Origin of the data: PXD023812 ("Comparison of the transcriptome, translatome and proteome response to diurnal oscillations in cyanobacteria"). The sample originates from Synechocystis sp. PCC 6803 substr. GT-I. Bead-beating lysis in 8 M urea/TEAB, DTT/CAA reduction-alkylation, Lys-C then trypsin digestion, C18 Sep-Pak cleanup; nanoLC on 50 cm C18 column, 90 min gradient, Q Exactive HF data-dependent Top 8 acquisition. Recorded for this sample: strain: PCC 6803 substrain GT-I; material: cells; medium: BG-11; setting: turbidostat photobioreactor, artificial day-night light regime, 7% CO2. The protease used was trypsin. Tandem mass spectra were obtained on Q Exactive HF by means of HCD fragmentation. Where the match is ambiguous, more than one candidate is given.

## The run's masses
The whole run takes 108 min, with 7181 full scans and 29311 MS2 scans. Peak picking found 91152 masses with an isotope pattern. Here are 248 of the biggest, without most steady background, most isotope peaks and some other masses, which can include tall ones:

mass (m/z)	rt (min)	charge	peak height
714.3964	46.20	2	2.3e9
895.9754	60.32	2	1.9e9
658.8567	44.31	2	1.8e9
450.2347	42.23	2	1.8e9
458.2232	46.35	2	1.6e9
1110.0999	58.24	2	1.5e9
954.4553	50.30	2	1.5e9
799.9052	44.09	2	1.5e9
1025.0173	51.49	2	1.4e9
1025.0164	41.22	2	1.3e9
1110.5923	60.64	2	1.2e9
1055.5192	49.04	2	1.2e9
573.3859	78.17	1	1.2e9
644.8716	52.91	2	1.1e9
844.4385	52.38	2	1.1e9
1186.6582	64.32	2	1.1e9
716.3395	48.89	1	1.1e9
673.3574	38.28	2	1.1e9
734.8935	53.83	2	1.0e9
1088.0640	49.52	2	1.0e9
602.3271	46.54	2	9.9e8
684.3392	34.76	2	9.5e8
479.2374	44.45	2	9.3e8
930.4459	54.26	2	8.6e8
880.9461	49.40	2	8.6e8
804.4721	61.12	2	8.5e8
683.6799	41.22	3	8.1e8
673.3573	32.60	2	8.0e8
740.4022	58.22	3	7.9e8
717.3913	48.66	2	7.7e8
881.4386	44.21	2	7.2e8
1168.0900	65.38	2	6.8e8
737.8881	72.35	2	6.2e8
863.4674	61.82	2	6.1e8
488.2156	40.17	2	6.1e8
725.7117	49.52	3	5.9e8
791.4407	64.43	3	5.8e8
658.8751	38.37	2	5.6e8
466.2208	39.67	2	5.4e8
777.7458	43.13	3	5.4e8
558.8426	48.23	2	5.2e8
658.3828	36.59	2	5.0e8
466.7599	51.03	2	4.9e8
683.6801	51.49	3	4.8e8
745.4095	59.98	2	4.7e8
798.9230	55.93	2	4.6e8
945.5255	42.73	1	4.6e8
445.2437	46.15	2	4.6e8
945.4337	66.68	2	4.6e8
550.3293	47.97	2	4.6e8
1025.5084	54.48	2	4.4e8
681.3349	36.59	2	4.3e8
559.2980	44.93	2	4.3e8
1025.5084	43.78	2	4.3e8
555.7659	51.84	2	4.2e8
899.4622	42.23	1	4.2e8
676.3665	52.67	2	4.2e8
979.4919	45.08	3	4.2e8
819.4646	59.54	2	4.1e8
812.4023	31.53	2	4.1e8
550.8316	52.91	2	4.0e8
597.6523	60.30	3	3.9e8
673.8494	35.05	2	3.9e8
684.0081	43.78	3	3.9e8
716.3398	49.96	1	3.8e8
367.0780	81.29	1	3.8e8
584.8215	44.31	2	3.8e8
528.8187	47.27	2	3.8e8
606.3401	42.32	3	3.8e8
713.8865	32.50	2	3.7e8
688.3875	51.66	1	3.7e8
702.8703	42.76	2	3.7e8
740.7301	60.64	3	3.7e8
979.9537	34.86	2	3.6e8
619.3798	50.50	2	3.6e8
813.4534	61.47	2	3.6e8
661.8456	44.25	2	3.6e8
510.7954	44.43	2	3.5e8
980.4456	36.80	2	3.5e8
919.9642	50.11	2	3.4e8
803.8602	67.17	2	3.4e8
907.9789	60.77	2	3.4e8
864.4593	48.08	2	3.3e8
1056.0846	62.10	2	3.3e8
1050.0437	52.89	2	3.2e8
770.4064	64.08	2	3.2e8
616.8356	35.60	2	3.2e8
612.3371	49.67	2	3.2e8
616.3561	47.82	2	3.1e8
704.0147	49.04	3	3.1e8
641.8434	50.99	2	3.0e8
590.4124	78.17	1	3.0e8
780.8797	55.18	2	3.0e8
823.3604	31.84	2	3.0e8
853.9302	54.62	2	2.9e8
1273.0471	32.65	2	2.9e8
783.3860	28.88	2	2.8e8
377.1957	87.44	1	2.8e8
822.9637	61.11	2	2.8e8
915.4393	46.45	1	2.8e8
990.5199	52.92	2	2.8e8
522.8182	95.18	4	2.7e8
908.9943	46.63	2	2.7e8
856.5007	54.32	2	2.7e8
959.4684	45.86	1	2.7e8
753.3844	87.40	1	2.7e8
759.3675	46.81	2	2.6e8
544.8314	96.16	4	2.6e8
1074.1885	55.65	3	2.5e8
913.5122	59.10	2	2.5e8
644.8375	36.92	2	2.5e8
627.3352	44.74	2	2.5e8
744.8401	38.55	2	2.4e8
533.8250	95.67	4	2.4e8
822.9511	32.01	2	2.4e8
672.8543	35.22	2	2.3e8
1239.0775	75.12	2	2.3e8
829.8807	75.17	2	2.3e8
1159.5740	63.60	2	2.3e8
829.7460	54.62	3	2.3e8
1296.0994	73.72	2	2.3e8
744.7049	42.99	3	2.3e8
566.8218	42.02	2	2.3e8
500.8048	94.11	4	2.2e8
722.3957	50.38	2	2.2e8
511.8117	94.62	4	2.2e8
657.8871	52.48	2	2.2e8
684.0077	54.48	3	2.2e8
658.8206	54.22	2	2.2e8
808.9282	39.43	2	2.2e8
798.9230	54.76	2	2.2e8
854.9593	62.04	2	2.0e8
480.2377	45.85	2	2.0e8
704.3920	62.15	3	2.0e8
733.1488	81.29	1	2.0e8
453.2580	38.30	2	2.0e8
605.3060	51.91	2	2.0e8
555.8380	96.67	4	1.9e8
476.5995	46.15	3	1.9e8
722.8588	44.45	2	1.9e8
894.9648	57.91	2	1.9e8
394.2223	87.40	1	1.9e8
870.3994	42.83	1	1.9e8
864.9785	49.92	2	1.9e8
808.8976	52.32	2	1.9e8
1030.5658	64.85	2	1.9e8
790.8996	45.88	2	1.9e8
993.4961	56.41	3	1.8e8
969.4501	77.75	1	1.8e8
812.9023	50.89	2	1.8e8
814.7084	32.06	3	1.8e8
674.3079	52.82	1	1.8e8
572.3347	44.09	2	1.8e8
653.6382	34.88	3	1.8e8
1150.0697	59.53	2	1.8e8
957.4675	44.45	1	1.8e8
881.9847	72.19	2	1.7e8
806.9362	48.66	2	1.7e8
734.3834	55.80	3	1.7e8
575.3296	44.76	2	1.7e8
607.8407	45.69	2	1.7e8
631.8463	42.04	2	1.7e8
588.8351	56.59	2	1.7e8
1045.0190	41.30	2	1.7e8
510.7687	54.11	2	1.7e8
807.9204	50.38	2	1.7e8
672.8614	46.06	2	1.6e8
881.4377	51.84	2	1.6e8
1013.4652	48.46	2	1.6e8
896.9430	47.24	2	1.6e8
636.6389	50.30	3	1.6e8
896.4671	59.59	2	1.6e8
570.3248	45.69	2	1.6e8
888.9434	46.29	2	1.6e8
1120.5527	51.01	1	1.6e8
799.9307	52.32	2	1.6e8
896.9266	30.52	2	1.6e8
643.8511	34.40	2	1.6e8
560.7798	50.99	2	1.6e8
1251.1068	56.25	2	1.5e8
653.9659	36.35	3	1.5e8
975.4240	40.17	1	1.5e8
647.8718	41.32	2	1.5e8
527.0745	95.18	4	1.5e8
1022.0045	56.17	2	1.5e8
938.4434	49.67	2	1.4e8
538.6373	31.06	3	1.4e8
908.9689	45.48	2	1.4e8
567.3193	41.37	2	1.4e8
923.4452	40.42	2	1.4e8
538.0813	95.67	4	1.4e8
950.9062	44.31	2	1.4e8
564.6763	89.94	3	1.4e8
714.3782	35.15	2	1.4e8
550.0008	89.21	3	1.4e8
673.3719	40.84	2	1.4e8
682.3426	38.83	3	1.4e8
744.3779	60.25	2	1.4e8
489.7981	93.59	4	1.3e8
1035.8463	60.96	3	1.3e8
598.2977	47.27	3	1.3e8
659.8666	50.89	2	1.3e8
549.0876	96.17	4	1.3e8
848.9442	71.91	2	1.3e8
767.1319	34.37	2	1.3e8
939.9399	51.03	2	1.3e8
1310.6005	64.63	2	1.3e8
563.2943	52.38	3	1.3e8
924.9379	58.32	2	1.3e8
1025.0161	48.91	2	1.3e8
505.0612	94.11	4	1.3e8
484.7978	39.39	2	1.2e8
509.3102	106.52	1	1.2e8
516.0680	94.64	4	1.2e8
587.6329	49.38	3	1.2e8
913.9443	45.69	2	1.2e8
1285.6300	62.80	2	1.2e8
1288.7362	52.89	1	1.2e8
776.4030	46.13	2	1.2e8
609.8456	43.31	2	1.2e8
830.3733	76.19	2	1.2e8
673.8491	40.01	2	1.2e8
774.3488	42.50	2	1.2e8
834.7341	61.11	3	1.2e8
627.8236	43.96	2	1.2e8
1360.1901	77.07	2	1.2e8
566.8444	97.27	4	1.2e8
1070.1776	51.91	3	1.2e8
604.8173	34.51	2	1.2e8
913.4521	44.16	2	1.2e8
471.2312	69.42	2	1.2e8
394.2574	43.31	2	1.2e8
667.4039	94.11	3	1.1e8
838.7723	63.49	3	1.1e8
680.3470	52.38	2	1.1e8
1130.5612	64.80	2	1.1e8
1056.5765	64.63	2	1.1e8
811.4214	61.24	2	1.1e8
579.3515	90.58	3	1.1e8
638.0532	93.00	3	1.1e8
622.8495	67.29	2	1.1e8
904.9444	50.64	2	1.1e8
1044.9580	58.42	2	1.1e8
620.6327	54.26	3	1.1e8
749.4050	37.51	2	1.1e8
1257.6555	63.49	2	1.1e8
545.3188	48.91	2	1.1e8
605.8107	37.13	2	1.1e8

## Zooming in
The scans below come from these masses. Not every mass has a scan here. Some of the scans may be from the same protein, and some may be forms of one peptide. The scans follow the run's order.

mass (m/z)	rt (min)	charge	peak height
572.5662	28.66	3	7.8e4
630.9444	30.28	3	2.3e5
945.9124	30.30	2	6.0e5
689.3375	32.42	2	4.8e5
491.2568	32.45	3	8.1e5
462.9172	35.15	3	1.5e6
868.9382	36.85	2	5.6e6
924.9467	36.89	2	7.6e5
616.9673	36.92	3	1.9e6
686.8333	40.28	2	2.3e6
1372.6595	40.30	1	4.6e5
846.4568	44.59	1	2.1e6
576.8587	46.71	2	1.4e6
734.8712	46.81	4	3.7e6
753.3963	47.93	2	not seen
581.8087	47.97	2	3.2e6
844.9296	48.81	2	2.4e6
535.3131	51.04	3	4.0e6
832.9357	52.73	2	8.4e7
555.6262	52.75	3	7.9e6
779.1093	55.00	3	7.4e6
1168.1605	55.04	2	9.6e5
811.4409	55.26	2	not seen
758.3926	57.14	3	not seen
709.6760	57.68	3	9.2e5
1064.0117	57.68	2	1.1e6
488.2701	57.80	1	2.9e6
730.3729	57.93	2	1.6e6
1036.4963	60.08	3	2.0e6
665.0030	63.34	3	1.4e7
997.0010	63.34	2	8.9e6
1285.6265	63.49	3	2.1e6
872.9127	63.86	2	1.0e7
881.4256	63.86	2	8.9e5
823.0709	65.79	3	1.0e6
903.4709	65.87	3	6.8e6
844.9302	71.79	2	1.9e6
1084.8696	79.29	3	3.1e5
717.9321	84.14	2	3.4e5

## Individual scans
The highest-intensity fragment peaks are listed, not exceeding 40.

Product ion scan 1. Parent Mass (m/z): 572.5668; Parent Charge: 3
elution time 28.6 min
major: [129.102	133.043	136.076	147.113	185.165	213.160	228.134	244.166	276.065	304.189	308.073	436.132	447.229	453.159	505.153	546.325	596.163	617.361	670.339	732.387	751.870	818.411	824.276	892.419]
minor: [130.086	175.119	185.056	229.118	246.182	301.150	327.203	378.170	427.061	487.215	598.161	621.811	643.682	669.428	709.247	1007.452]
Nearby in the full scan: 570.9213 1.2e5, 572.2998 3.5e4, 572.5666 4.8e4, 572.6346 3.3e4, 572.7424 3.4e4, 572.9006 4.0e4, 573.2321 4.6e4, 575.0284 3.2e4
Labelled peaks:
147.113	y1
246.182	y2
546.325	y5
617.361	y6
732.387	y7
892.419	y8
1007.452	y9
308.073	b2
436.132	b3
596.163	b4
709.247	b5
824.276	b6
129.102	y1-H2O
130.086	y1-NH3
301.150	internal-SNV
133.043	imm. C(cam)
Plausible peptides:
1. M(ox)C(cam)QC(cam)LDC(cam)DASNVVK	0.99
Source protein: Proline--tRNA ligase (proS, P73942)

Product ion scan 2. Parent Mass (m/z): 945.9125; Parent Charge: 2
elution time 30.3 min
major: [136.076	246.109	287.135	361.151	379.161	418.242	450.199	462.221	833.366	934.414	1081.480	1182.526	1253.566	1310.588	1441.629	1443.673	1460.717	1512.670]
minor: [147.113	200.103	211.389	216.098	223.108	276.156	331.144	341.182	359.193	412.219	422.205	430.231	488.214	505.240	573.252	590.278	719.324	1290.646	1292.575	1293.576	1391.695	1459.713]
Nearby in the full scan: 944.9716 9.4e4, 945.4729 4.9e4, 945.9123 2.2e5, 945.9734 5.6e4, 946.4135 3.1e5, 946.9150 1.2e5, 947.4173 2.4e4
Labelled peaks:
147.113	y1
276.156	y2
462.221	y4
590.278	y5
719.324	y6
833.366	y7
934.414	y8
1081.480	y9
1182.526	y10
1253.566	y11
1310.588	y12
1441.629	y13
1512.670	y14
379.161	b3
450.199	b4
573.252	y5-NH3
1292.575	y12-H2O
361.151	b3-H2O
223.108	a2
422.205	a4
200.103	internal-QA
216.098	internal-SQ
287.135	internal-SQA
331.144	internal-QAM
136.076	imm. Y
1293.576	y12-H2O+i
Plausible peptides:
1. YSQAMGATFTNEQGEEK	0.99
Source protein: Proline--tRNA ligase (proS, P73942)

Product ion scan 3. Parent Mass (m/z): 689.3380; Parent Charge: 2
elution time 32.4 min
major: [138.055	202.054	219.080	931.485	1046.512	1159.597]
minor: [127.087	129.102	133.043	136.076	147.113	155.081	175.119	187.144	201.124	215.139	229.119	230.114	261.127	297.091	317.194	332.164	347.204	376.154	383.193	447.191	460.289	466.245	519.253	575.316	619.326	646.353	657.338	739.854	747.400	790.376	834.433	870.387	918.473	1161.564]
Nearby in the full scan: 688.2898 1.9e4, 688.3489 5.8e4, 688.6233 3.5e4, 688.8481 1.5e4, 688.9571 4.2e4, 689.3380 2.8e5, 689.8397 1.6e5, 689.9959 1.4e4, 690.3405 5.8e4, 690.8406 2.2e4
Labelled peaks:
175.119	y1
347.204	y3
460.289	y4
575.316	y5
646.353	y6
747.400	y7
834.433	y8
931.485	y9
466.245	y9^2
1046.512	y10
1159.597	y11
219.080	b2
332.164	b3
447.191	b4
155.081	b2-CH4SO
383.193	b4-CH4SO
657.338	precursor-CH4SO^2
187.144	internal-IT-CO
201.124	internal-ID-CO
215.139	internal-IT
229.119	internal-ID
261.127	internal-M(ox)I
376.154	internal-M(ox)ID
Plausible peptides:
1. AM(ox)IDPSTADITAR	0.99
Source protein: Squalene-hopene-cyclase (shc, P73914)

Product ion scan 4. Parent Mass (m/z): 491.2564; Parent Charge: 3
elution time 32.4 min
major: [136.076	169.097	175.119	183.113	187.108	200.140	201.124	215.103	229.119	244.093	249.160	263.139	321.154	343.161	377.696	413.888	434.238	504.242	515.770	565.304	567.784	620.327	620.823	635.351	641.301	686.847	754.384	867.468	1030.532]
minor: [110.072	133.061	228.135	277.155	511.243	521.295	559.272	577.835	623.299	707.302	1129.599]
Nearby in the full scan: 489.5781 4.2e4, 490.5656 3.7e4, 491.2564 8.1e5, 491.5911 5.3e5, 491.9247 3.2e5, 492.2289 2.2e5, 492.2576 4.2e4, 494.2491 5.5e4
Labelled peaks:
175.119	y1
504.242	y4
641.301	y5
321.154	y5^2
754.384	y6
377.696	y6^2
867.468	y7
434.238	y7^2
1030.532	y8
515.770	y8^2
1129.599	y9
565.304	y9^2
686.847	y11^2
215.103	b2
343.161	b3
620.327	y10-H2O^2
620.823	y10-NH3^2
187.108	a2
200.140	internal-QV-CO
228.135	internal-QV
244.093	internal-DQ
249.160	internal-YL-CO
263.139	internal-VY
277.155	internal-YL
110.072	imm. H
136.076	imm. Y
Plausible peptides:
1. VDQVYLIHAEER	0.99
Source protein: Transcription termination/antitermination protein NusA (nusA, P72688)

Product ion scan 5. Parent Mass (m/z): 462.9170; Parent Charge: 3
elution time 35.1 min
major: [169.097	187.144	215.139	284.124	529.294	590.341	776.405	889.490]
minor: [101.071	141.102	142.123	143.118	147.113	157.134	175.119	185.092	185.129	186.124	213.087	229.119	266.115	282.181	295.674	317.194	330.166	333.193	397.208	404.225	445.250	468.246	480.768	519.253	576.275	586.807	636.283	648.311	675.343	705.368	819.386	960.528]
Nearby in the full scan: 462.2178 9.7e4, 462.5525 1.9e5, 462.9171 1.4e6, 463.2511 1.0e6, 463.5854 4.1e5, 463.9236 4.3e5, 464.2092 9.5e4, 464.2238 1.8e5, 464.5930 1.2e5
Labelled peaks:
147.113	y1
333.193	y2
590.341	y4
295.674	y4^2
705.368	y5
776.405	y6
889.490	y7
445.250	y7^2
960.528	y8
480.768	y8^2
529.294	y9^2
586.807	y10^2
215.139	b2
330.166	b3
187.144	a2
141.102	internal-PA-CO
157.134	internal-AL-CO
169.097	internal-PA
185.092	internal-DP-CO
185.129	internal-AL
213.087	internal-DP
229.119	internal-LD
282.181	internal-PAL
284.124	internal-DPA
397.208	internal-LDPA
468.246	internal-PALAD
Plausible peptides:
1. TLDPALADTRWK	0.99
Source protein: IMP dehydrogenase subunit (guaB, P73853)

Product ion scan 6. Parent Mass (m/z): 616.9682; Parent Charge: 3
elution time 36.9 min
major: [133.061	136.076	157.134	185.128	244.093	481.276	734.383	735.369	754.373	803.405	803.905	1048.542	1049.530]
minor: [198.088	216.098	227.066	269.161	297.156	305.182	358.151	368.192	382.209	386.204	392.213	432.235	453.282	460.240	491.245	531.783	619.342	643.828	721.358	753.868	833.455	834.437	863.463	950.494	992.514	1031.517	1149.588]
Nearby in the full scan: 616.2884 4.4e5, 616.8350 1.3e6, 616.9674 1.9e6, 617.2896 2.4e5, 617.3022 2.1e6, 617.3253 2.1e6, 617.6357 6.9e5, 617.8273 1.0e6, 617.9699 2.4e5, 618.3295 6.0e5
Labelled peaks:
305.182	y3
392.213	y4
619.342	y6
863.463	y8
432.235	y8^2
950.494	y9
1149.588	y11
643.828	y12^2
753.868	y14^2
803.405	y15^2
244.093	b2
227.066	b2-NH3
216.098	a2
358.151	internal-GYH
136.076	imm. Y
754.373	y14^2+i
803.905	y15^2+i
Plausible peptides:
1. DQVGYHAQSPFNLSTGK	0.99
Source protein: 1-deoxy-D-xylulose-5-phosphate synthase (dxs, P73067)

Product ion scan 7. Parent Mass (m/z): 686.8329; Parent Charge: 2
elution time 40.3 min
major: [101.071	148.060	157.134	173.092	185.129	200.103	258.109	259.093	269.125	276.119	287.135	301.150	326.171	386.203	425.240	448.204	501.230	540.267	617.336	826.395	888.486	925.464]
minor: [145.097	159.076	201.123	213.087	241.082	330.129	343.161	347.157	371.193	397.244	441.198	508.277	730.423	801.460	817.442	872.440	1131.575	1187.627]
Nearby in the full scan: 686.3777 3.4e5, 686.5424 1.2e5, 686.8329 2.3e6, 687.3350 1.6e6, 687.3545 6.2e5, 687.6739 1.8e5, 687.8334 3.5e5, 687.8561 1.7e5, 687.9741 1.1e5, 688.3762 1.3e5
Labelled peaks:
148.060	y1
276.119	y2
347.157	y3
448.204	y4
872.440	y8
159.076	b2
287.135	b3
386.203	b4
501.230	b5
826.395	b8
925.464	b9
258.109	y2-H2O
259.093	y2-NH3
330.129	y3-NH3
269.125	b3-H2O
145.097	internal-TA-CO
173.092	internal-TA
200.103	internal-AQ
201.123	internal-VT
213.087	internal-DP
301.150	internal-TAQ
326.171	internal-PDL
343.161	internal-QVD
425.240	internal-PDLV
441.198	internal-DPDL
101.071	imm. Q
Plausible peptides:
1. ASQVDPDLVTAQE	0.99
Source protein: peptidylprolyl isomerase (slr0208, Q55780)

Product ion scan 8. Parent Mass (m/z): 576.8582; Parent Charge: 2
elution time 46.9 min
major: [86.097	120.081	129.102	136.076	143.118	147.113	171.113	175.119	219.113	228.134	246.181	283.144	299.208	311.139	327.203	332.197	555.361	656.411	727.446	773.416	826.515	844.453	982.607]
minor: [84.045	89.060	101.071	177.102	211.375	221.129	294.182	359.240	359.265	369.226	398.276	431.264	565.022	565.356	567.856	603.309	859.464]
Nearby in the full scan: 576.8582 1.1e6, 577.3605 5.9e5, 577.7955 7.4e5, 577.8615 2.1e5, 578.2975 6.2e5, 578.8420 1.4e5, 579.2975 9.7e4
Labelled peaks:
175.119	y1
555.361	y5
656.411	y6
727.446	y7
826.515	y8
982.607	y10
171.113	b2
228.134	b3
327.203	b4
143.118	a2
299.208	a4
567.856	precursor-H2O^2
86.097	imm. L/I
Plausible peptides:
1. GLGVVATPGILR	0.99
Source protein: Large ribosomal subunit protein bL9 (rplI, P42352)
Probable second peptide in the scan: YFAGIEDALR, 2+, precursor 577.80. Ions: b2 311.139, y3 359.240, y5 603.309, y7 773.416, y8 844.453

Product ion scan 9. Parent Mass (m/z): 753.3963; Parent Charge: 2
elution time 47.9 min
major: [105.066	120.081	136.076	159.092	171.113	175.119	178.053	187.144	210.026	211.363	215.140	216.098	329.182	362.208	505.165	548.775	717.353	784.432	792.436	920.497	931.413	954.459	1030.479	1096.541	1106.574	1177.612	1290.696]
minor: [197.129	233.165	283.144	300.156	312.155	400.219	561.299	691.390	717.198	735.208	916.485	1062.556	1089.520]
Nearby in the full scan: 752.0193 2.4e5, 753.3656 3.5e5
Labelled peaks:
175.119	y1
691.390	y5
792.436	y6
920.497	y7
1106.574	y8
1177.612	y9
1290.696	y10
216.098	b2
329.182	b3
400.219	b4
312.155	b3-NH3
120.081	imm. F
159.092	imm. W
Plausible peptides:
1. SQIAWQTFQQLR	0.99
Source protein: Cytosine deaminase (codA, P73487)

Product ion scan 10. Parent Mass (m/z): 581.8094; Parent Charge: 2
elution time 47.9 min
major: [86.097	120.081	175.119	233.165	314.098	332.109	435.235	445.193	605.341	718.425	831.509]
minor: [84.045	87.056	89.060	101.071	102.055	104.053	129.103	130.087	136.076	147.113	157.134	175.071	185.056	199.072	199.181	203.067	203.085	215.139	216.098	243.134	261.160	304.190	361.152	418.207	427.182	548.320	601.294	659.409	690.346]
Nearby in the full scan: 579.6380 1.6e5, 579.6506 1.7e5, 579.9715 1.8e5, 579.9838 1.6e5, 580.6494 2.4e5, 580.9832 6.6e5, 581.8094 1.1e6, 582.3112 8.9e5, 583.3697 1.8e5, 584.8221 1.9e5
Labelled peaks:
175.119	y1
435.235	y3
548.320	y4
605.341	y5
718.425	y6
831.509	y7
203.067	b2
332.109	b3
445.193	b4
418.207	y3-NH3
185.056	b2-H2O
314.098	b3-H2O
427.182	b4-H2O
175.071	a2
215.139	internal-EL-CO
243.134	internal-EL
84.045	imm. E-H2O
86.097	imm. L/I
102.055	imm. E
136.076	imm. Y
Plausible peptides:
1. DSELIGIPYR	0.99
Source protein: Proline--tRNA ligase (proS, P73942)

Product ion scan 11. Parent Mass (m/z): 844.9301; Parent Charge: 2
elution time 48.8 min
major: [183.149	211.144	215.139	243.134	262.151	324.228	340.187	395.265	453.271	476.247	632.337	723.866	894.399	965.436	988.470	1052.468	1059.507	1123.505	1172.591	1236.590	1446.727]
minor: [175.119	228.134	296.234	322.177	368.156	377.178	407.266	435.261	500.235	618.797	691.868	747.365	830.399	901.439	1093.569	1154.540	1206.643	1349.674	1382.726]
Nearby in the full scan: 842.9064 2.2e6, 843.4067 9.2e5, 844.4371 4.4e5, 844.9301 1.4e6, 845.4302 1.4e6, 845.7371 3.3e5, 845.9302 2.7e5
Labelled peaks:
175.119	y1
262.151	y2
377.178	y3
476.247	y4
632.337	y6
747.365	y7
894.399	y8
965.436	y9
1052.468	y10
1123.505	y11
1236.590	y12
618.797	y12^2
1349.674	y13
1446.727	y14
723.866	y14^2
243.134	b2
340.187	b3
453.271	b4
830.399	y8-CH4SO
901.439	y9-CH4SO
988.470	y10-CH4SO
1059.507	y11-CH4SO
1172.591	y12-CH4SO
1382.726	y14-CH4SO
691.868	y14-CH4SO^2
322.177	b3-H2O
435.261	b4-H2O
215.139	a2
183.149	internal-IP-CO
211.144	internal-IP
324.228	internal-IPI
395.265	internal-PIIA
Plausible peptides:
1. EIPIIASAM(ox)DGVVDSR	0.99
Source protein: IMP dehydrogenase subunit (guaB, P73853)

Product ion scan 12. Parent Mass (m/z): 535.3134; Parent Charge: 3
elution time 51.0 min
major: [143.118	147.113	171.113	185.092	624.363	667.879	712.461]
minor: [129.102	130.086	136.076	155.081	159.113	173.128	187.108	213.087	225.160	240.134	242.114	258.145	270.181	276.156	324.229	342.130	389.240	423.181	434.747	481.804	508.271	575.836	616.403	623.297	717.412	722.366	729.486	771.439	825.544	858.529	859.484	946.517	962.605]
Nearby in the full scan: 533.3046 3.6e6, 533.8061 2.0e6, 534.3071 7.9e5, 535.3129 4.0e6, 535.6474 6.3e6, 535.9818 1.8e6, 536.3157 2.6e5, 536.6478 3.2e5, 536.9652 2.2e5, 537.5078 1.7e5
Labelled peaks:
147.113	y1
276.156	y2
389.240	y3
712.461	y6
825.544	y7
962.605	y8
481.804	y8^2
575.836	y10^2
624.363	y11^2
667.879	y12^2
717.412	y13^2
171.113	b2
270.181	b3
129.102	y1-H2O
130.086	y1-NH3
258.145	y2-H2O
143.118	a2
155.081	internal-PG
159.113	internal-VS-CO
185.092	internal-SP
187.108	internal-VS
242.114	internal-SPG
324.229	internal-IPL
423.181	internal-PGMH
Plausible peptides:
1. GLVSPGMHIPLLIEK	0.99
Source protein: Slr1763 protein (slr1763, P73040)

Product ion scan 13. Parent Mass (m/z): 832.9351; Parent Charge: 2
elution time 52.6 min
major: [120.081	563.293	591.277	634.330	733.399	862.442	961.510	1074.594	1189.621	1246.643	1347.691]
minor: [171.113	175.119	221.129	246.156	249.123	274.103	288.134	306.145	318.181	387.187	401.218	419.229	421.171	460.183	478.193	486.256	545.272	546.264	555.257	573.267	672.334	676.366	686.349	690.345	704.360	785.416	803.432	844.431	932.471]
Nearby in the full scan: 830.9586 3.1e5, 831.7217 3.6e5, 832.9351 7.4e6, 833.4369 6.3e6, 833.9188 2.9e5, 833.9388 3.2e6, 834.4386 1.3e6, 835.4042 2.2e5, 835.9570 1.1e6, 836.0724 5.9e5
Labelled peaks:
175.119	y1
246.156	y2
563.293	y5
634.330	y6
733.399	y7
862.442	y8
961.510	y9
1074.594	y10
1189.621	y11
1246.643	y12
1347.691	y13
171.113	b2
318.181	b3
419.229	b4
591.277	b6
704.360	b7
803.432	b8
932.471	b9
546.264	y5-NH3
844.431	y8-H2O
401.218	b4-H2O
573.267	b6-H2O
686.349	b7-H2O
785.416	b8-H2O
676.366	a7
221.129	internal-FT-CO
249.123	internal-FT
274.103	internal-TGD
288.134	internal-GFT-H2O
306.145	internal-GFT
387.187	internal-TGDL
421.171	internal-FTGD
120.081	imm. F
Plausible peptides:
1. LGFTGDLVEVAPGYAR	0.99
Source protein: Large ribosomal subunit protein bL9 (rplI, P42352)

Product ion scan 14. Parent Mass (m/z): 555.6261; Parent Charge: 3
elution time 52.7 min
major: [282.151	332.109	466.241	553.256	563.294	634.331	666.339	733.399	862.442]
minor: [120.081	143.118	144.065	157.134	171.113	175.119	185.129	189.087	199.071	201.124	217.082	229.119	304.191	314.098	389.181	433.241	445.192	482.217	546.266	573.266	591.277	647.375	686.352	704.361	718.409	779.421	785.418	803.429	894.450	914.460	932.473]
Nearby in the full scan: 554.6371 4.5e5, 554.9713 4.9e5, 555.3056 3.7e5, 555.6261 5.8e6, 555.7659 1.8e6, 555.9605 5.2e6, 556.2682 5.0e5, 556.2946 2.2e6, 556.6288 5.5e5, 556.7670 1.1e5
Same neutral mass as scan 13, at another charge and at about the same time. Recurring here: scan 13's b7, b8, b9, y1, y5, y6, y7 and y8.
Labelled peaks:
175.119	y1
466.241	y4
563.294	y5
282.151	y5^2
634.331	y6
733.399	y7
862.442	y8
171.113	b2
591.277	b6
704.361	b7
803.429	b8
932.473	b9
546.266	y5-NH3
573.266	b6-H2O
686.352	b7-H2O
785.418	b8-H2O
914.460	b9-H2O
143.118	a2
201.124	internal-DL-CO
229.119	internal-DL
389.181	internal-APGY
120.081	imm. F
Plausible peptides:
1. LGFTGDLVEVAPGYAR	0.99
Source protein: Large ribosomal subunit protein bL9 (rplI, P42352)
Probable second peptide in the scan: DTDLLAC(cam)FR, 2+, precursor 555.77. Ions: b2 217.082, b3 332.109, b4 445.192, y3 482.217, y4 553.256, y5 666.339, y6 779.421, y7 894.450

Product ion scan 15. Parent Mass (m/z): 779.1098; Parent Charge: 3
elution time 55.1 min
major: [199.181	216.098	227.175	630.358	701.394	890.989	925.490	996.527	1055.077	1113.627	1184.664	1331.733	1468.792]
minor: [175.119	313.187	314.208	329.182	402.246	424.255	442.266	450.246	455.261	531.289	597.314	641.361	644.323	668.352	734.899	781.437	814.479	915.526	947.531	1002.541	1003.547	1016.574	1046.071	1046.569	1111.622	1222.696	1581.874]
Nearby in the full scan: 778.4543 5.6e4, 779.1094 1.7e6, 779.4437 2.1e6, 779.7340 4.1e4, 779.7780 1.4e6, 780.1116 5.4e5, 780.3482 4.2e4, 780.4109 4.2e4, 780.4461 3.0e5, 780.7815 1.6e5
Labelled peaks:
175.119	y1
402.246	y3
531.289	y4
630.358	y5
701.394	y6
814.479	y7
915.526	y8
1016.574	y9
1113.627	y10
1184.664	y11
1331.733	y12
1468.792	y13
734.899	y13^2
1581.874	y14
890.989	y16^2
947.531	y17^2
1055.077	y19^2
1111.622	y20^2
227.175	b2
314.208	b3
442.266	b4
1222.696	b11
1046.071	y19-H2O^2
1046.569	y19-NH3^2
424.255	b4-H2O
199.181	a2
216.098	internal-SQ
313.187	internal-QIA
329.182	internal-ISQ
450.246	internal-AQLH
Plausible peptides:
1. LISQIAQLHFAPTTLAVENLR	0.99
Source protein: UDP-N-acetylglucosamine 2-epimerase (non-hydrolyzing) (slr0624, Q55867)

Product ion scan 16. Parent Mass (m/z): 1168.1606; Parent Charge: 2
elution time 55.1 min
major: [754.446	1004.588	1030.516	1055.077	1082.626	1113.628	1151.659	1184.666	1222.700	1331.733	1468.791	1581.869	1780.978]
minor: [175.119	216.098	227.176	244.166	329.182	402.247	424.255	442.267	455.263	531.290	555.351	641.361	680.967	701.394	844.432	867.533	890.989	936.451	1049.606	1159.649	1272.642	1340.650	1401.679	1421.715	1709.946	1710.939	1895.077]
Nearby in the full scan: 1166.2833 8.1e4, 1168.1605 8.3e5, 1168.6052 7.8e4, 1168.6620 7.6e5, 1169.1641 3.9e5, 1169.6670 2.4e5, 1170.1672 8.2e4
The same neutral mass as scan 15, in a different charge state and at about the same time. Shared peaks include scan 15's y6, y10, y11, y12, y13, y14, y16^2 and y19^2.
Labelled peaks:
175.119	y1
402.247	y3
531.290	y4
701.394	y6
1113.628	y10
1184.666	y11
1331.733	y12
1468.791	y13
1581.869	y14
1709.946	y15
1780.978	y16
890.989	y16^2
1055.077	y19^2
227.176	b2
442.267	b4
555.351	b5
754.446	b7
867.533	b8
1004.588	b9
1151.659	b10
1222.700	b11
424.255	b4-H2O
1159.649	precursor-NH3^2
216.098	internal-SQ
329.182	internal-ISQ
1710.939	y15+i
Plausible peptides:
1. LISQIAQLHFAPTTLAVENLR	0.99
Source protein: UDP-N-acetylglucosamine 2-epimerase (non-hydrolyzing) (slr0624, Q55867)

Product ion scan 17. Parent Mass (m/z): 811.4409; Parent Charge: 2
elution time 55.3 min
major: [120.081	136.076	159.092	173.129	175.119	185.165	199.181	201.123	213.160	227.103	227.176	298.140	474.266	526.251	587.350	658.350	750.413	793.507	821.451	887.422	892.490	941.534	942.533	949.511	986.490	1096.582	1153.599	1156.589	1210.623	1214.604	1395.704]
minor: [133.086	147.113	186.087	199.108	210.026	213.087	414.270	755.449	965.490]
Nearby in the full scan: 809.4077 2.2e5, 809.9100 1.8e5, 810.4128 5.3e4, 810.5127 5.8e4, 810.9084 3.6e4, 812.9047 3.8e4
Labelled peaks:
175.119	y1
474.266	y4
587.350	y5
750.413	y6
821.451	y7
892.490	y8
949.511	y9
1096.582	y10
1153.599	y11
1210.623	y12
1395.704	y14
227.176	b2
199.181	a2
186.087	internal-GQ
120.081	imm. F
136.076	imm. Y
Plausible peptides:
1. LLGQGGFGAAYLALDR	0.99
Source protein: Serine/threonine-protein kinase F (spkF, P73469)

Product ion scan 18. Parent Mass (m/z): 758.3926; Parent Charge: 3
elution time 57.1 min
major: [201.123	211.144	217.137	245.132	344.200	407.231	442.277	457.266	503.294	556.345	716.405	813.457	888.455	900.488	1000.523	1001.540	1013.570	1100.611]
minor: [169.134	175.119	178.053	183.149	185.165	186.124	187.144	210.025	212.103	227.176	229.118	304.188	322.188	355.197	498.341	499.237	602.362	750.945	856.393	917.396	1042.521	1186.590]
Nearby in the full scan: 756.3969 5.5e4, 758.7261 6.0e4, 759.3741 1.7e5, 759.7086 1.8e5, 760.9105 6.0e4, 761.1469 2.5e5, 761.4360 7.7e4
Labelled peaks:
175.119	y1
503.294	y5
602.362	y6
716.405	y7
813.457	y8
407.231	y8^2
900.488	y9
1013.570	y10
1100.611	y11
245.132	b2
344.200	b3
1042.521	b9
217.137	a2
201.123	internal-SI
212.103	internal-PN
227.176	internal-IL
Plausible peptides:
1. LMVILNDNEMSISPNVGAISR	0.99
Source protein: 1-deoxy-D-xylulose-5-phosphate synthase (dxs, P73067)

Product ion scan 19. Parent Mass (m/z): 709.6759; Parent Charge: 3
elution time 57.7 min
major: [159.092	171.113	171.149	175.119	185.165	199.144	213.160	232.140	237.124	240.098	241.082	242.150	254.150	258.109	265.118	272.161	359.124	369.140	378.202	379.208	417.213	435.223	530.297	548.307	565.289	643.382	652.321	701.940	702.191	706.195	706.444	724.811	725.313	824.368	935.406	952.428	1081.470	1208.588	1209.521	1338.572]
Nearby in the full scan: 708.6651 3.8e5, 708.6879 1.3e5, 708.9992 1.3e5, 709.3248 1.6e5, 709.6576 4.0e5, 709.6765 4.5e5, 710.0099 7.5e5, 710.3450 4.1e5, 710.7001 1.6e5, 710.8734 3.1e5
Labelled peaks:
175.119	y1
232.140	y2
379.208	y3
565.289	y4
652.321	y5
824.368	y7
952.428	y8
1081.470	y9
1209.521	y10
1338.572	y11
171.113	b2
272.161	b3
435.223	b4
548.307	b5
935.406	y8-NH3
724.811	y12-H2O^2
254.150	b3-H2O
417.213	b4-H2O
530.297	b5-H2O
643.382	b6-H2O
237.124	internal-TY-CO
240.098	internal-QE-H2O
242.150	internal-LQ
258.109	internal-QE
265.118	internal-TY
378.202	internal-LTY
159.092	imm. W
725.313	y12-H2O^2+i
Plausible peptides:
1. GLTYLLQEQEQDGSWFGR	0.99
Source protein: Squalene-hopene-cyclase (shc, P73914)

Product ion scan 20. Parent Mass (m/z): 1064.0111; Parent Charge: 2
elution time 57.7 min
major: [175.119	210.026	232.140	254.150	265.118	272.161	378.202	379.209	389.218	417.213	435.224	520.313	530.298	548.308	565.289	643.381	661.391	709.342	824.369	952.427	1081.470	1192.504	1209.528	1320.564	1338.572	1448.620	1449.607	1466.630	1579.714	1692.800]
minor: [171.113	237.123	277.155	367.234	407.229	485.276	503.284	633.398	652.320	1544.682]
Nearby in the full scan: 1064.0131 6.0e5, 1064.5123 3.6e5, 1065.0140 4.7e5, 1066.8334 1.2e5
Same neutral mass as scan 19, at another charge and at about the same time. The peaks in common include that scan's y3, y4, y5, y7, y8, y9, y10 and y11.
Labelled peaks:
175.119	y1
232.140	y2
379.209	y3
565.289	y4
652.320	y5
709.342	y6
824.369	y7
952.427	y8
1081.470	y9
1209.528	y10
1338.572	y11
1466.630	y12
1579.714	y13
1692.800	y14
171.113	b2
272.161	b3
435.224	b4
548.308	b5
661.391	b6
1192.504	y10-NH3
1320.564	y11-H2O
1448.620	y12-H2O
1449.607	y12-NH3
254.150	b3-H2O
417.213	b4-H2O
530.298	b5-H2O
643.381	b6-H2O
407.229	a4
520.313	a5
633.398	a6
237.123	internal-TY-CO
265.118	internal-TY
277.155	internal-YL
378.202	internal-LTY
Plausible peptides:
1. GLTYLLQEQEQDGSWFGR	0.99
Source protein: Squalene-hopene-cyclase (shc, P73914)

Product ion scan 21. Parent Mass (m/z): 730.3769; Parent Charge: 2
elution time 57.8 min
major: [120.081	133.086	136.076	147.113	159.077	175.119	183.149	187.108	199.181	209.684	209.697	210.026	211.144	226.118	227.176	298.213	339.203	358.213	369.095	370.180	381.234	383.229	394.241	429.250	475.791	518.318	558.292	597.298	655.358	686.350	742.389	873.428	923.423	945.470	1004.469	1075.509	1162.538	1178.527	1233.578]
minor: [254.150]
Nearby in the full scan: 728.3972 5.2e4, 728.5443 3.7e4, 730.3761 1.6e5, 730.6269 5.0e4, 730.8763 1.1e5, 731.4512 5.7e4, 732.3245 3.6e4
Labelled peaks:
175.119	y1
655.358	y5
742.389	y6
873.428	y7
1004.469	y8
1075.509	y9
1162.538	y10
1233.578	y11
227.176	b2
298.213	b3
199.181	a2
159.077	internal-AS
120.081	imm. F
136.076	imm. Y
Plausible peptides:
1. LLASAMMSGYFLR	0.99
Source protein: Slr1674 protein (slr1674, P74262)

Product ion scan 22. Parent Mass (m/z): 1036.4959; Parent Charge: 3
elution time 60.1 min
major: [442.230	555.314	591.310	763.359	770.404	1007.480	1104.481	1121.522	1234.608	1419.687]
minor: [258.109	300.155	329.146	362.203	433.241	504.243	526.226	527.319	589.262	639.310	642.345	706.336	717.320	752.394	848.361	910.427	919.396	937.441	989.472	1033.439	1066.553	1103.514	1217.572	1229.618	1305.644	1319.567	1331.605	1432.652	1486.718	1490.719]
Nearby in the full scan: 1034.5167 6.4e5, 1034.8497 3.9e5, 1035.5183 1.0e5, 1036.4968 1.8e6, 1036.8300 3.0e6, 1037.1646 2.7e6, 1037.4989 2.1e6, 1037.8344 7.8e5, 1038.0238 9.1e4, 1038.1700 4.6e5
Labelled peaks:
362.203	y3
433.241	y4
591.310	y6
706.336	y7
763.359	y8
910.427	y9
1007.480	y10
504.243	y10^2
1121.522	y11
1234.608	y12
1305.644	y13
1419.687	y14
1490.719	y15
329.146	b4
442.230	b5
555.314	b6
642.345	b7
770.404	b8
1066.553	b11
1229.618	b12
1486.718	b14
989.472	y10-H2O
1103.514	y11-H2O
1217.572	y12-NH3
752.394	b8-H2O
527.319	a6
258.109	internal-EQ
300.155	internal-GEL
589.262	internal-PQAYE
717.320	internal-PQAYEQ
Plausible peptides:
1. AAGELLSQPQAYEQMANAINPFGDGTASQK	0.99
Source protein: UDP-N-acetylglucosamine 2-epimerase (non-hydrolyzing) (slr0624, Q55867)

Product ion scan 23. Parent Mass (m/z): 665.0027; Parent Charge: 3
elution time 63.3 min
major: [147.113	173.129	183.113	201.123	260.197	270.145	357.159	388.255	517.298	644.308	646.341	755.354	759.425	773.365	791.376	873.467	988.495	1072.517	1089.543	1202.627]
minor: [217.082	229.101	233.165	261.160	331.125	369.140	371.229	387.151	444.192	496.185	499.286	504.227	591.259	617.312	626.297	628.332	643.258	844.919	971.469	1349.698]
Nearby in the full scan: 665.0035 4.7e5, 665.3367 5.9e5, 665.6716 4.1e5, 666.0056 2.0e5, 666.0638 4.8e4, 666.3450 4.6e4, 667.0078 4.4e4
Labelled peaks:
147.113	y1
260.197	y2
388.255	y3
517.298	y4
646.341	y5
759.425	y6
873.467	y7
988.495	y8
1089.543	y9
1202.627	y10
1349.698	y11
201.123	b2
644.308	b6
791.376	b7
371.229	y3-NH3
499.286	y4-H2O
628.332	y5-H2O
971.469	y8-NH3
1072.517	y9-NH3
844.919	y14-NH3^2
183.113	b2-H2O
270.145	b3-H2O
626.297	b6-H2O
773.365	b7-H2O
173.129	a2
217.082	internal-TD
229.101	internal-PM
233.165	internal-FL-CO
261.160	internal-FL
331.125	internal-TDN
357.159	internal-PMQ
369.140	internal-EEQ-H2O
387.151	internal-EEQ
444.192	internal-SPMQ
504.227	internal-PMQF
617.312	internal-PMQFL
Plausible peptides:
1. LSSPMQFLTDNLEEQIK	0.99
Source protein: 1-deoxy-D-xylulose-5-phosphate synthase (dxs, P73067)

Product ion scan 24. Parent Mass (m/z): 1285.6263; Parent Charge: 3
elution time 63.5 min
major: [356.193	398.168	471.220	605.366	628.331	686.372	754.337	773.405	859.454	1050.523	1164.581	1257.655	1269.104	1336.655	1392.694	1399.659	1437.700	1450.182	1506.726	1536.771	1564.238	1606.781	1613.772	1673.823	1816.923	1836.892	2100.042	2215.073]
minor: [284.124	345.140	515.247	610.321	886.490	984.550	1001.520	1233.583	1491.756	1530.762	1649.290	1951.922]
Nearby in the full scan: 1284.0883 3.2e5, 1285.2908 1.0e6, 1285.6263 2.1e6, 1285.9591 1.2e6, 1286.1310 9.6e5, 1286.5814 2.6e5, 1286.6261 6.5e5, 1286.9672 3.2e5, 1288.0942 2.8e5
Labelled peaks:
605.366	y5
1336.655	y12
1437.700	y13
1536.771	y14
1673.823	y15
1836.892	y16
1951.922	y17
1233.583	y23^2
1269.104	y24^2
1399.659	y26^2
1450.182	y27^2
1506.726	y28^2
1564.238	y29^2
1613.772	y30^2
1649.290	y31^2
628.331	b6
610.321	b6-H2O
345.140	internal-DQT
Plausible peptides:
1. LVDQTAVDLTNFATGADAVDYHVTGANWSTDFTLPK via the M+1 peak	0.90
Source protein: Proline--tRNA ligase (proS, P73942)

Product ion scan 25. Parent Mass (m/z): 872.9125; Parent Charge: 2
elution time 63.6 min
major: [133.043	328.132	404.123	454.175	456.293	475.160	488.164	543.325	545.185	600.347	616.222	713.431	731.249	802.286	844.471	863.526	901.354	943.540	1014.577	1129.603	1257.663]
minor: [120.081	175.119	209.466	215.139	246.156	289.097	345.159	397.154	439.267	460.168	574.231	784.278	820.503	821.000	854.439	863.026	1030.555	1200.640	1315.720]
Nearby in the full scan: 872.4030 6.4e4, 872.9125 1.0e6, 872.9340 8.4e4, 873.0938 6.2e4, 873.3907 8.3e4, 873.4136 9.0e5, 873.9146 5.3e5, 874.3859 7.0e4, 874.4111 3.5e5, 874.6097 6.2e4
Labelled peaks:
175.119	y1
246.156	y2
456.293	y4
543.325	y5
600.347	y6
713.431	y7
844.471	y8
943.540	y9
1014.577	y10
1129.603	y11
1200.640	y12
1257.663	y13
328.132	b3
488.164	b4
545.185	b5
616.222	b6
731.249	b7
802.286	b8
901.354	b9
439.267	y4-NH3
784.278	b8-H2O
460.168	a4
289.097	internal-AC(cam)G
345.159	internal-IAC(cam)
404.123	internal-C(cam)GAD
133.043	imm. C(cam)
Plausible peptides:
1. C(pyrocam)IAC(cam)GADAVMIGSPIAR	0.70
Source protein: IMP dehydrogenase subunit (guaB, P73853), if the peptide is right

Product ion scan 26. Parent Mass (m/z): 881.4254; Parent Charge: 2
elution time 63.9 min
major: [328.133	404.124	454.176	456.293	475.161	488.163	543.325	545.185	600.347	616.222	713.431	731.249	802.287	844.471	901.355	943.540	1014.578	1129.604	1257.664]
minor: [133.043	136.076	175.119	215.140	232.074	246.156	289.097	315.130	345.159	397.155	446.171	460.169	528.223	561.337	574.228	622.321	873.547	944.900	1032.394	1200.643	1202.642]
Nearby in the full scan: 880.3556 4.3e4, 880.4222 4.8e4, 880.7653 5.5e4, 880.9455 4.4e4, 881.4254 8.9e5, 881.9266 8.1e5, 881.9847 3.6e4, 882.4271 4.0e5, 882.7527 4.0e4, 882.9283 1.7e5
Labelled peaks:
175.119	y1
246.156	y2
456.293	y4
543.325	y5
600.347	y6
713.431	y7
844.471	y8
943.540	y9
1014.578	y10
1129.604	y11
1200.643	y12
1257.664	y13
345.159	b3
133.043	a1
232.074	internal-AC(cam)
289.097	internal-AC(cam)G
315.130	internal-GADA
404.124	internal-C(cam)GAD
Plausible peptides:
1. C(cam)IAC(cam)GADAVMIGSPIAR	0.99
Source protein: IMP dehydrogenase subunit (guaB, P73853)

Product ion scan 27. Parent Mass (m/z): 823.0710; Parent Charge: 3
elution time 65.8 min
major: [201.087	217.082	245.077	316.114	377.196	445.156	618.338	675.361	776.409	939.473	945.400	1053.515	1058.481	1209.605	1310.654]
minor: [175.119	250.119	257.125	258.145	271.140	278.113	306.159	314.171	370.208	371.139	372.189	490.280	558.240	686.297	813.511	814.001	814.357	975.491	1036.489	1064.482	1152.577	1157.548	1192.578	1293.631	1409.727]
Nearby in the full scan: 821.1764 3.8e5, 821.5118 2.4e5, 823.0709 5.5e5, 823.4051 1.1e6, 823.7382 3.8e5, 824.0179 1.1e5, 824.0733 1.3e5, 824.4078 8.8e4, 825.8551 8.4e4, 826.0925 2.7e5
Labelled peaks:
175.119	y1
306.159	y2
377.196	y3
490.280	y4
618.338	y6
675.361	y7
776.409	y8
939.473	y9
1053.515	y10
1152.577	y11
1209.605	y12
1310.654	y13
1409.727	y14
245.077	b2
316.114	b3
445.156	b4
558.240	b5
686.297	b6
814.357	b7
945.400	b8
1058.481	b9
1157.548	b10
1036.489	y10-NH3
1192.578	y12-NH3
1293.631	y13-NH3
217.082	a2
201.087	internal-EA
250.119	internal-NY-CO
257.125	internal-QQ
258.145	internal-VTG
271.140	internal-GVN
278.113	internal-NY
314.171	internal-AEL
370.208	internal-LQQ
372.189	internal-TGVN
Plausible peptides:
1. DEAELQQMLVTGVNYTGGAIAMR	0.99
Source protein: 1-deoxy-D-xylulose-5-phosphate synthase (dxs, P73067)

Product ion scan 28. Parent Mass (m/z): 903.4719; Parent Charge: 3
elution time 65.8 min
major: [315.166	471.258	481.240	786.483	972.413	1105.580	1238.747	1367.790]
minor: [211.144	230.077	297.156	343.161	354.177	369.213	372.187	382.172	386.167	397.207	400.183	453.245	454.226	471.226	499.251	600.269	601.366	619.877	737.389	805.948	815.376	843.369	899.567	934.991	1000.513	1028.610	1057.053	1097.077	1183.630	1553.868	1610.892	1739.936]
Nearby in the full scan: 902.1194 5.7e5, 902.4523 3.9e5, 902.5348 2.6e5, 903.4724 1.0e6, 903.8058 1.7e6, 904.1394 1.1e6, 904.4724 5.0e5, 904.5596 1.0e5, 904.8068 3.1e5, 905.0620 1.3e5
Labelled peaks:
601.366	y5
786.483	y7
899.567	y8
1028.610	y9
1238.747	y11
619.877	y11^2
1367.790	y12
1553.868	y13
1610.892	y14
805.948	y14^2
1739.936	y15
934.991	y16^2
1000.513	y17^2
1057.053	y18^2
1105.580	y19^2
1183.630	y21^2
230.077	b3
343.161	b4
400.183	b5
499.251	b6
1097.077	y19-NH3^2
382.172	b5-H2O
481.240	b6-H2O
315.166	a4
372.187	a5
471.258	a6
211.144	internal-PL
471.226	internal-PLME
600.269	internal-PLMEE
Plausible peptides:
1. GN(deam)GIGVPLMEEGWEPLEIGKAEILR	0.95
Source protein: 1-deoxy-D-xylulose-5-phosphate synthase (dxs, P73067)

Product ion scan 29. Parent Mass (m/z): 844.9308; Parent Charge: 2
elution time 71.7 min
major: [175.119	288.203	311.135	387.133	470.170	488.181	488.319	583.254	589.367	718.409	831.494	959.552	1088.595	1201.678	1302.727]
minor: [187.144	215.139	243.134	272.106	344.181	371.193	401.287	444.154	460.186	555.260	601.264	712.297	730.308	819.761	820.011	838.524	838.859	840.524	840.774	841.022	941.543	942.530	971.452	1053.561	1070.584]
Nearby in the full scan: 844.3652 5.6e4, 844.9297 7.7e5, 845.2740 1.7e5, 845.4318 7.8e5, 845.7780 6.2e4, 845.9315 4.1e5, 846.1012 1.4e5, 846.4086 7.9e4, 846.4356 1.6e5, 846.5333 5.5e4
Labelled peaks:
175.119	y1
288.203	y2
401.287	y3
488.319	y4
589.367	y5
718.409	y6
831.494	y7
959.552	y8
1088.595	y9
1201.678	y10
1302.727	y11
387.133	b4
488.181	b5
601.264	b6
730.308	b7
971.452	b9
941.543	y8-H2O
942.530	y8-NH3
1070.584	y9-H2O
470.170	b5-H2O
583.254	b6-H2O
712.297	b7-H2O
460.186	a5
187.144	internal-TL-CO
215.139	internal-TL
243.134	internal-LE
344.181	internal-TLE
371.193	internal-LEQ
Plausible peptides:
1. (pyro)-QSGMTLEQLETSILR	0.99
Source protein: peptidylprolyl isomerase (slr0208, Q55780)

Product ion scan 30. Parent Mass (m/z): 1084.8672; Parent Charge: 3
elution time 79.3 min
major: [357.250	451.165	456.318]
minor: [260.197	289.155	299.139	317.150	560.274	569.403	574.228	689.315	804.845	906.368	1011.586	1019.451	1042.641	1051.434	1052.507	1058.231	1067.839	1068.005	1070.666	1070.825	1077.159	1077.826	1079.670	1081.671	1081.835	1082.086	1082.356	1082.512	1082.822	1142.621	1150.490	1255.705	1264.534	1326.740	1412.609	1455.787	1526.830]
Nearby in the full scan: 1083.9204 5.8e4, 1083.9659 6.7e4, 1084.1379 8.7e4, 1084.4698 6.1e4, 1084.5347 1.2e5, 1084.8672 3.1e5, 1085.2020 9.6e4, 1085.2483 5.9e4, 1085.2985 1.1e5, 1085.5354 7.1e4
Labelled peaks:
260.197	y2
357.250	y3
456.318	y4
569.403	y5
1011.586	y9
1142.621	y10
1255.705	y11
1326.740	y12
1455.787	y13
1526.830	y14
560.274	b5
689.315	b6
906.368	b8
1019.451	b9
1150.490	b10
1264.534	b12
Plausible peptides:
1. VVTMEEGC(cam)LMGGFGSAVAEALMDNNVLVPLK via the M+1 peak	0.99
Source protein: 1-deoxy-D-xylulose-5-phosphate synthase (dxs, P73067)

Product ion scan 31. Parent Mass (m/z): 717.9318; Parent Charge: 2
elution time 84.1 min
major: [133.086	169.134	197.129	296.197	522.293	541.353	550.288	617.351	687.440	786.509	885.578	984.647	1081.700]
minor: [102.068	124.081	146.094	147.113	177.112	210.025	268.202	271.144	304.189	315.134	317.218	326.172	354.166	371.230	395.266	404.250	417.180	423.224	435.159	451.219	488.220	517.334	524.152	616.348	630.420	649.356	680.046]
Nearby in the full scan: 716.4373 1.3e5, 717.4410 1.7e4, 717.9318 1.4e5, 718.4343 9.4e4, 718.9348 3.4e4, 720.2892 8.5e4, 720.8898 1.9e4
Labelled peaks:
147.113	y1
317.218	y3
404.250	y4
517.334	y5
630.420	y6
687.440	y7
786.509	y8
885.578	y9
984.647	y10
1081.700	y11
541.353	y11^2
354.166	b3
451.219	b4
550.288	b5
649.356	b6
326.172	a3
423.224	a4
522.293	a5
169.134	internal-PV-CO
197.129	internal-PV
296.197	internal-PVV
371.230	internal-GILS
395.266	internal-PVVV
Plausible peptides:
1. (pyro)-QEIPVVVGILSGLK	0.99
Source protein: Sll0736 protein (sll0736, P74629)

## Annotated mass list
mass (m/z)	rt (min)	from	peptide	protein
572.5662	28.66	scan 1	M(ox)C(cam)QC(cam)LDC(cam)DASNVVK	proS
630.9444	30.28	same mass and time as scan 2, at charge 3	YSQAMGATFTNEQGEEK	proS
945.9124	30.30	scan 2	YSQAMGATFTNEQGEEK	proS
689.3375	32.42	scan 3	AM(ox)IDPSTADITAR	shc
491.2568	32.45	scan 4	VDQVYLIHAEER	nusA
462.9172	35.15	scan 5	TLDPALADTRWK	guaB
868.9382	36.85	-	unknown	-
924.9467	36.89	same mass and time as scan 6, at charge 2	DQVGYHAQSPFNLSTGK	dxs
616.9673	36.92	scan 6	DQVGYHAQSPFNLSTGK	dxs
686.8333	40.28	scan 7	ASQVDPDLVTAQE	peptidylprolyl isomerase (Q55780)
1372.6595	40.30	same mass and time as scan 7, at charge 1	ASQVDPDLVTAQE	peptidylprolyl isomerase (Q55780)
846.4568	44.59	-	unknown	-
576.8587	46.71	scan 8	GLGVVATPGILR	rplI
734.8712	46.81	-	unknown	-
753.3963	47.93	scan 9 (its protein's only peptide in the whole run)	SQIAWQTFQQLR	codA (rests on one peptide)
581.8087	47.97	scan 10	DSELIGIPYR	proS
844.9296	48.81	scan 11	EIPIIASAM(ox)DGVVDSR	guaB
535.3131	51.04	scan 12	GLVSPGMHIPLLIEK	Slr1763 protein (P73040)
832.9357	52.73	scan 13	LGFTGDLVEVAPGYAR	rplI
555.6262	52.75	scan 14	LGFTGDLVEVAPGYAR	rplI
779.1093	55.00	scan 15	LISQIAQLHFAPTTLAVENLR	UDP-N-acetylglucosamine 2-epimerase (non-hydrolyzing) (Q55867)
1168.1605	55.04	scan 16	LISQIAQLHFAPTTLAVENLR	UDP-N-acetylglucosamine 2-epimerase (non-hydrolyzing) (Q55867)
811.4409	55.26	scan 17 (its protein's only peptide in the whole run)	LLGQGGFGAAYLALDR	spkF (rests on one peptide)
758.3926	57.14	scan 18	LMVILNDNEMSISPNVGAISR	dxs
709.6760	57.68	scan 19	GLTYLLQEQEQDGSWFGR	shc
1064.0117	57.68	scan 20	GLTYLLQEQEQDGSWFGR	shc
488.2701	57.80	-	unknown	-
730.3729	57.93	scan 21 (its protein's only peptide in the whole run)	LLASAMMSGYFLR	Slr1674 protein (P74262) (rests on one peptide)
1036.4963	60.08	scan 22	AAGELLSQPQAYEQMANAINPFGDGTASQK	UDP-N-acetylglucosamine 2-epimerase (non-hydrolyzing) (Q55867)
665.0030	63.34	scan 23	LSSPMQFLTDNLEEQIK	dxs
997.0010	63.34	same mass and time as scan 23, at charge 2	LSSPMQFLTDNLEEQIK	dxs
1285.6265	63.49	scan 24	LVDQTAVDLTNFATGADAVDYHVTGANWSTDFTLPK via the M+1 peak	proS
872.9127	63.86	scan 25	C(pyrocam)IAC(cam)GADAVMIGSPIAR (uncertain)	guaB, if the peptide is right
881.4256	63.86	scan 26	C(cam)IAC(cam)GADAVMIGSPIAR	guaB
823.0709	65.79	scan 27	DEAELQQMLVTGVNYTGGAIAMR	dxs
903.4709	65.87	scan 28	GN(deam)GIGVPLMEEGWEPLEIGKAEILR	dxs
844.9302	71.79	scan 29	(pyro)-QSGMTLEQLETSILR	peptidylprolyl isomerase (Q55780)
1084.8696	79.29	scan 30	VVTMEEGC(cam)LMGGFGSAVAEALMDNNVLVPLK via the M+1 peak	dxs
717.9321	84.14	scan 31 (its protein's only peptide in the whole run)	(pyro)-QEIPVVVGILSGLK	Sll0736 protein (P74629) (rests on one peptide)

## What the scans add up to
- Scans 1, 2, 10 and 24: 4 peptides of Proline--tRNA ligase (proS, P73942). These scans cover residues 268-281, 374-409, 449-465 and 549-558 of its 603 residues.
- Scans 3, 19 and 20: 2 peptides of Squalene-hopene-cyclase (shc, P73914). These scans cover residues 447-459 and 479-496 of its 647 residues.
- Scans 5, 11 and 26: 3 peptides of IMP dehydrogenase subunit (guaB, P73853). These scans cover residues 28-39, 46-61 and 273-289 of its 387 residues. Scan 25 may belong here too.
- Scans 6, 18, 23, 27, 28 and 30: 6 peptides of 1-deoxy-D-xylulose-5-phosphate synthase (dxs, P73067). These scans cover residues 167-187, 194-210, 293-309, 453-475, 479-503 and 560-590 of its 640 residues.
- Scans 7 and 29: 2 peptides of peptidylprolyl isomerase (slr0208, Q55780). These scans cover residues 75-89 and 247-259 of its 259 residues.
- Scans 8, 13 and 14: 2 peptides of Large ribosomal subunit protein bL9 (rplI, P42352). These scans cover residues 16-31 and 38-49 of its 152 residues.
- Scans 15, 16 and 22: 2 peptides of UDP-N-acetylglucosamine 2-epimerase (non-hydrolyzing) (slr0624, Q55867). These scans cover residues 142-162 and 331-360 of its 371 residues.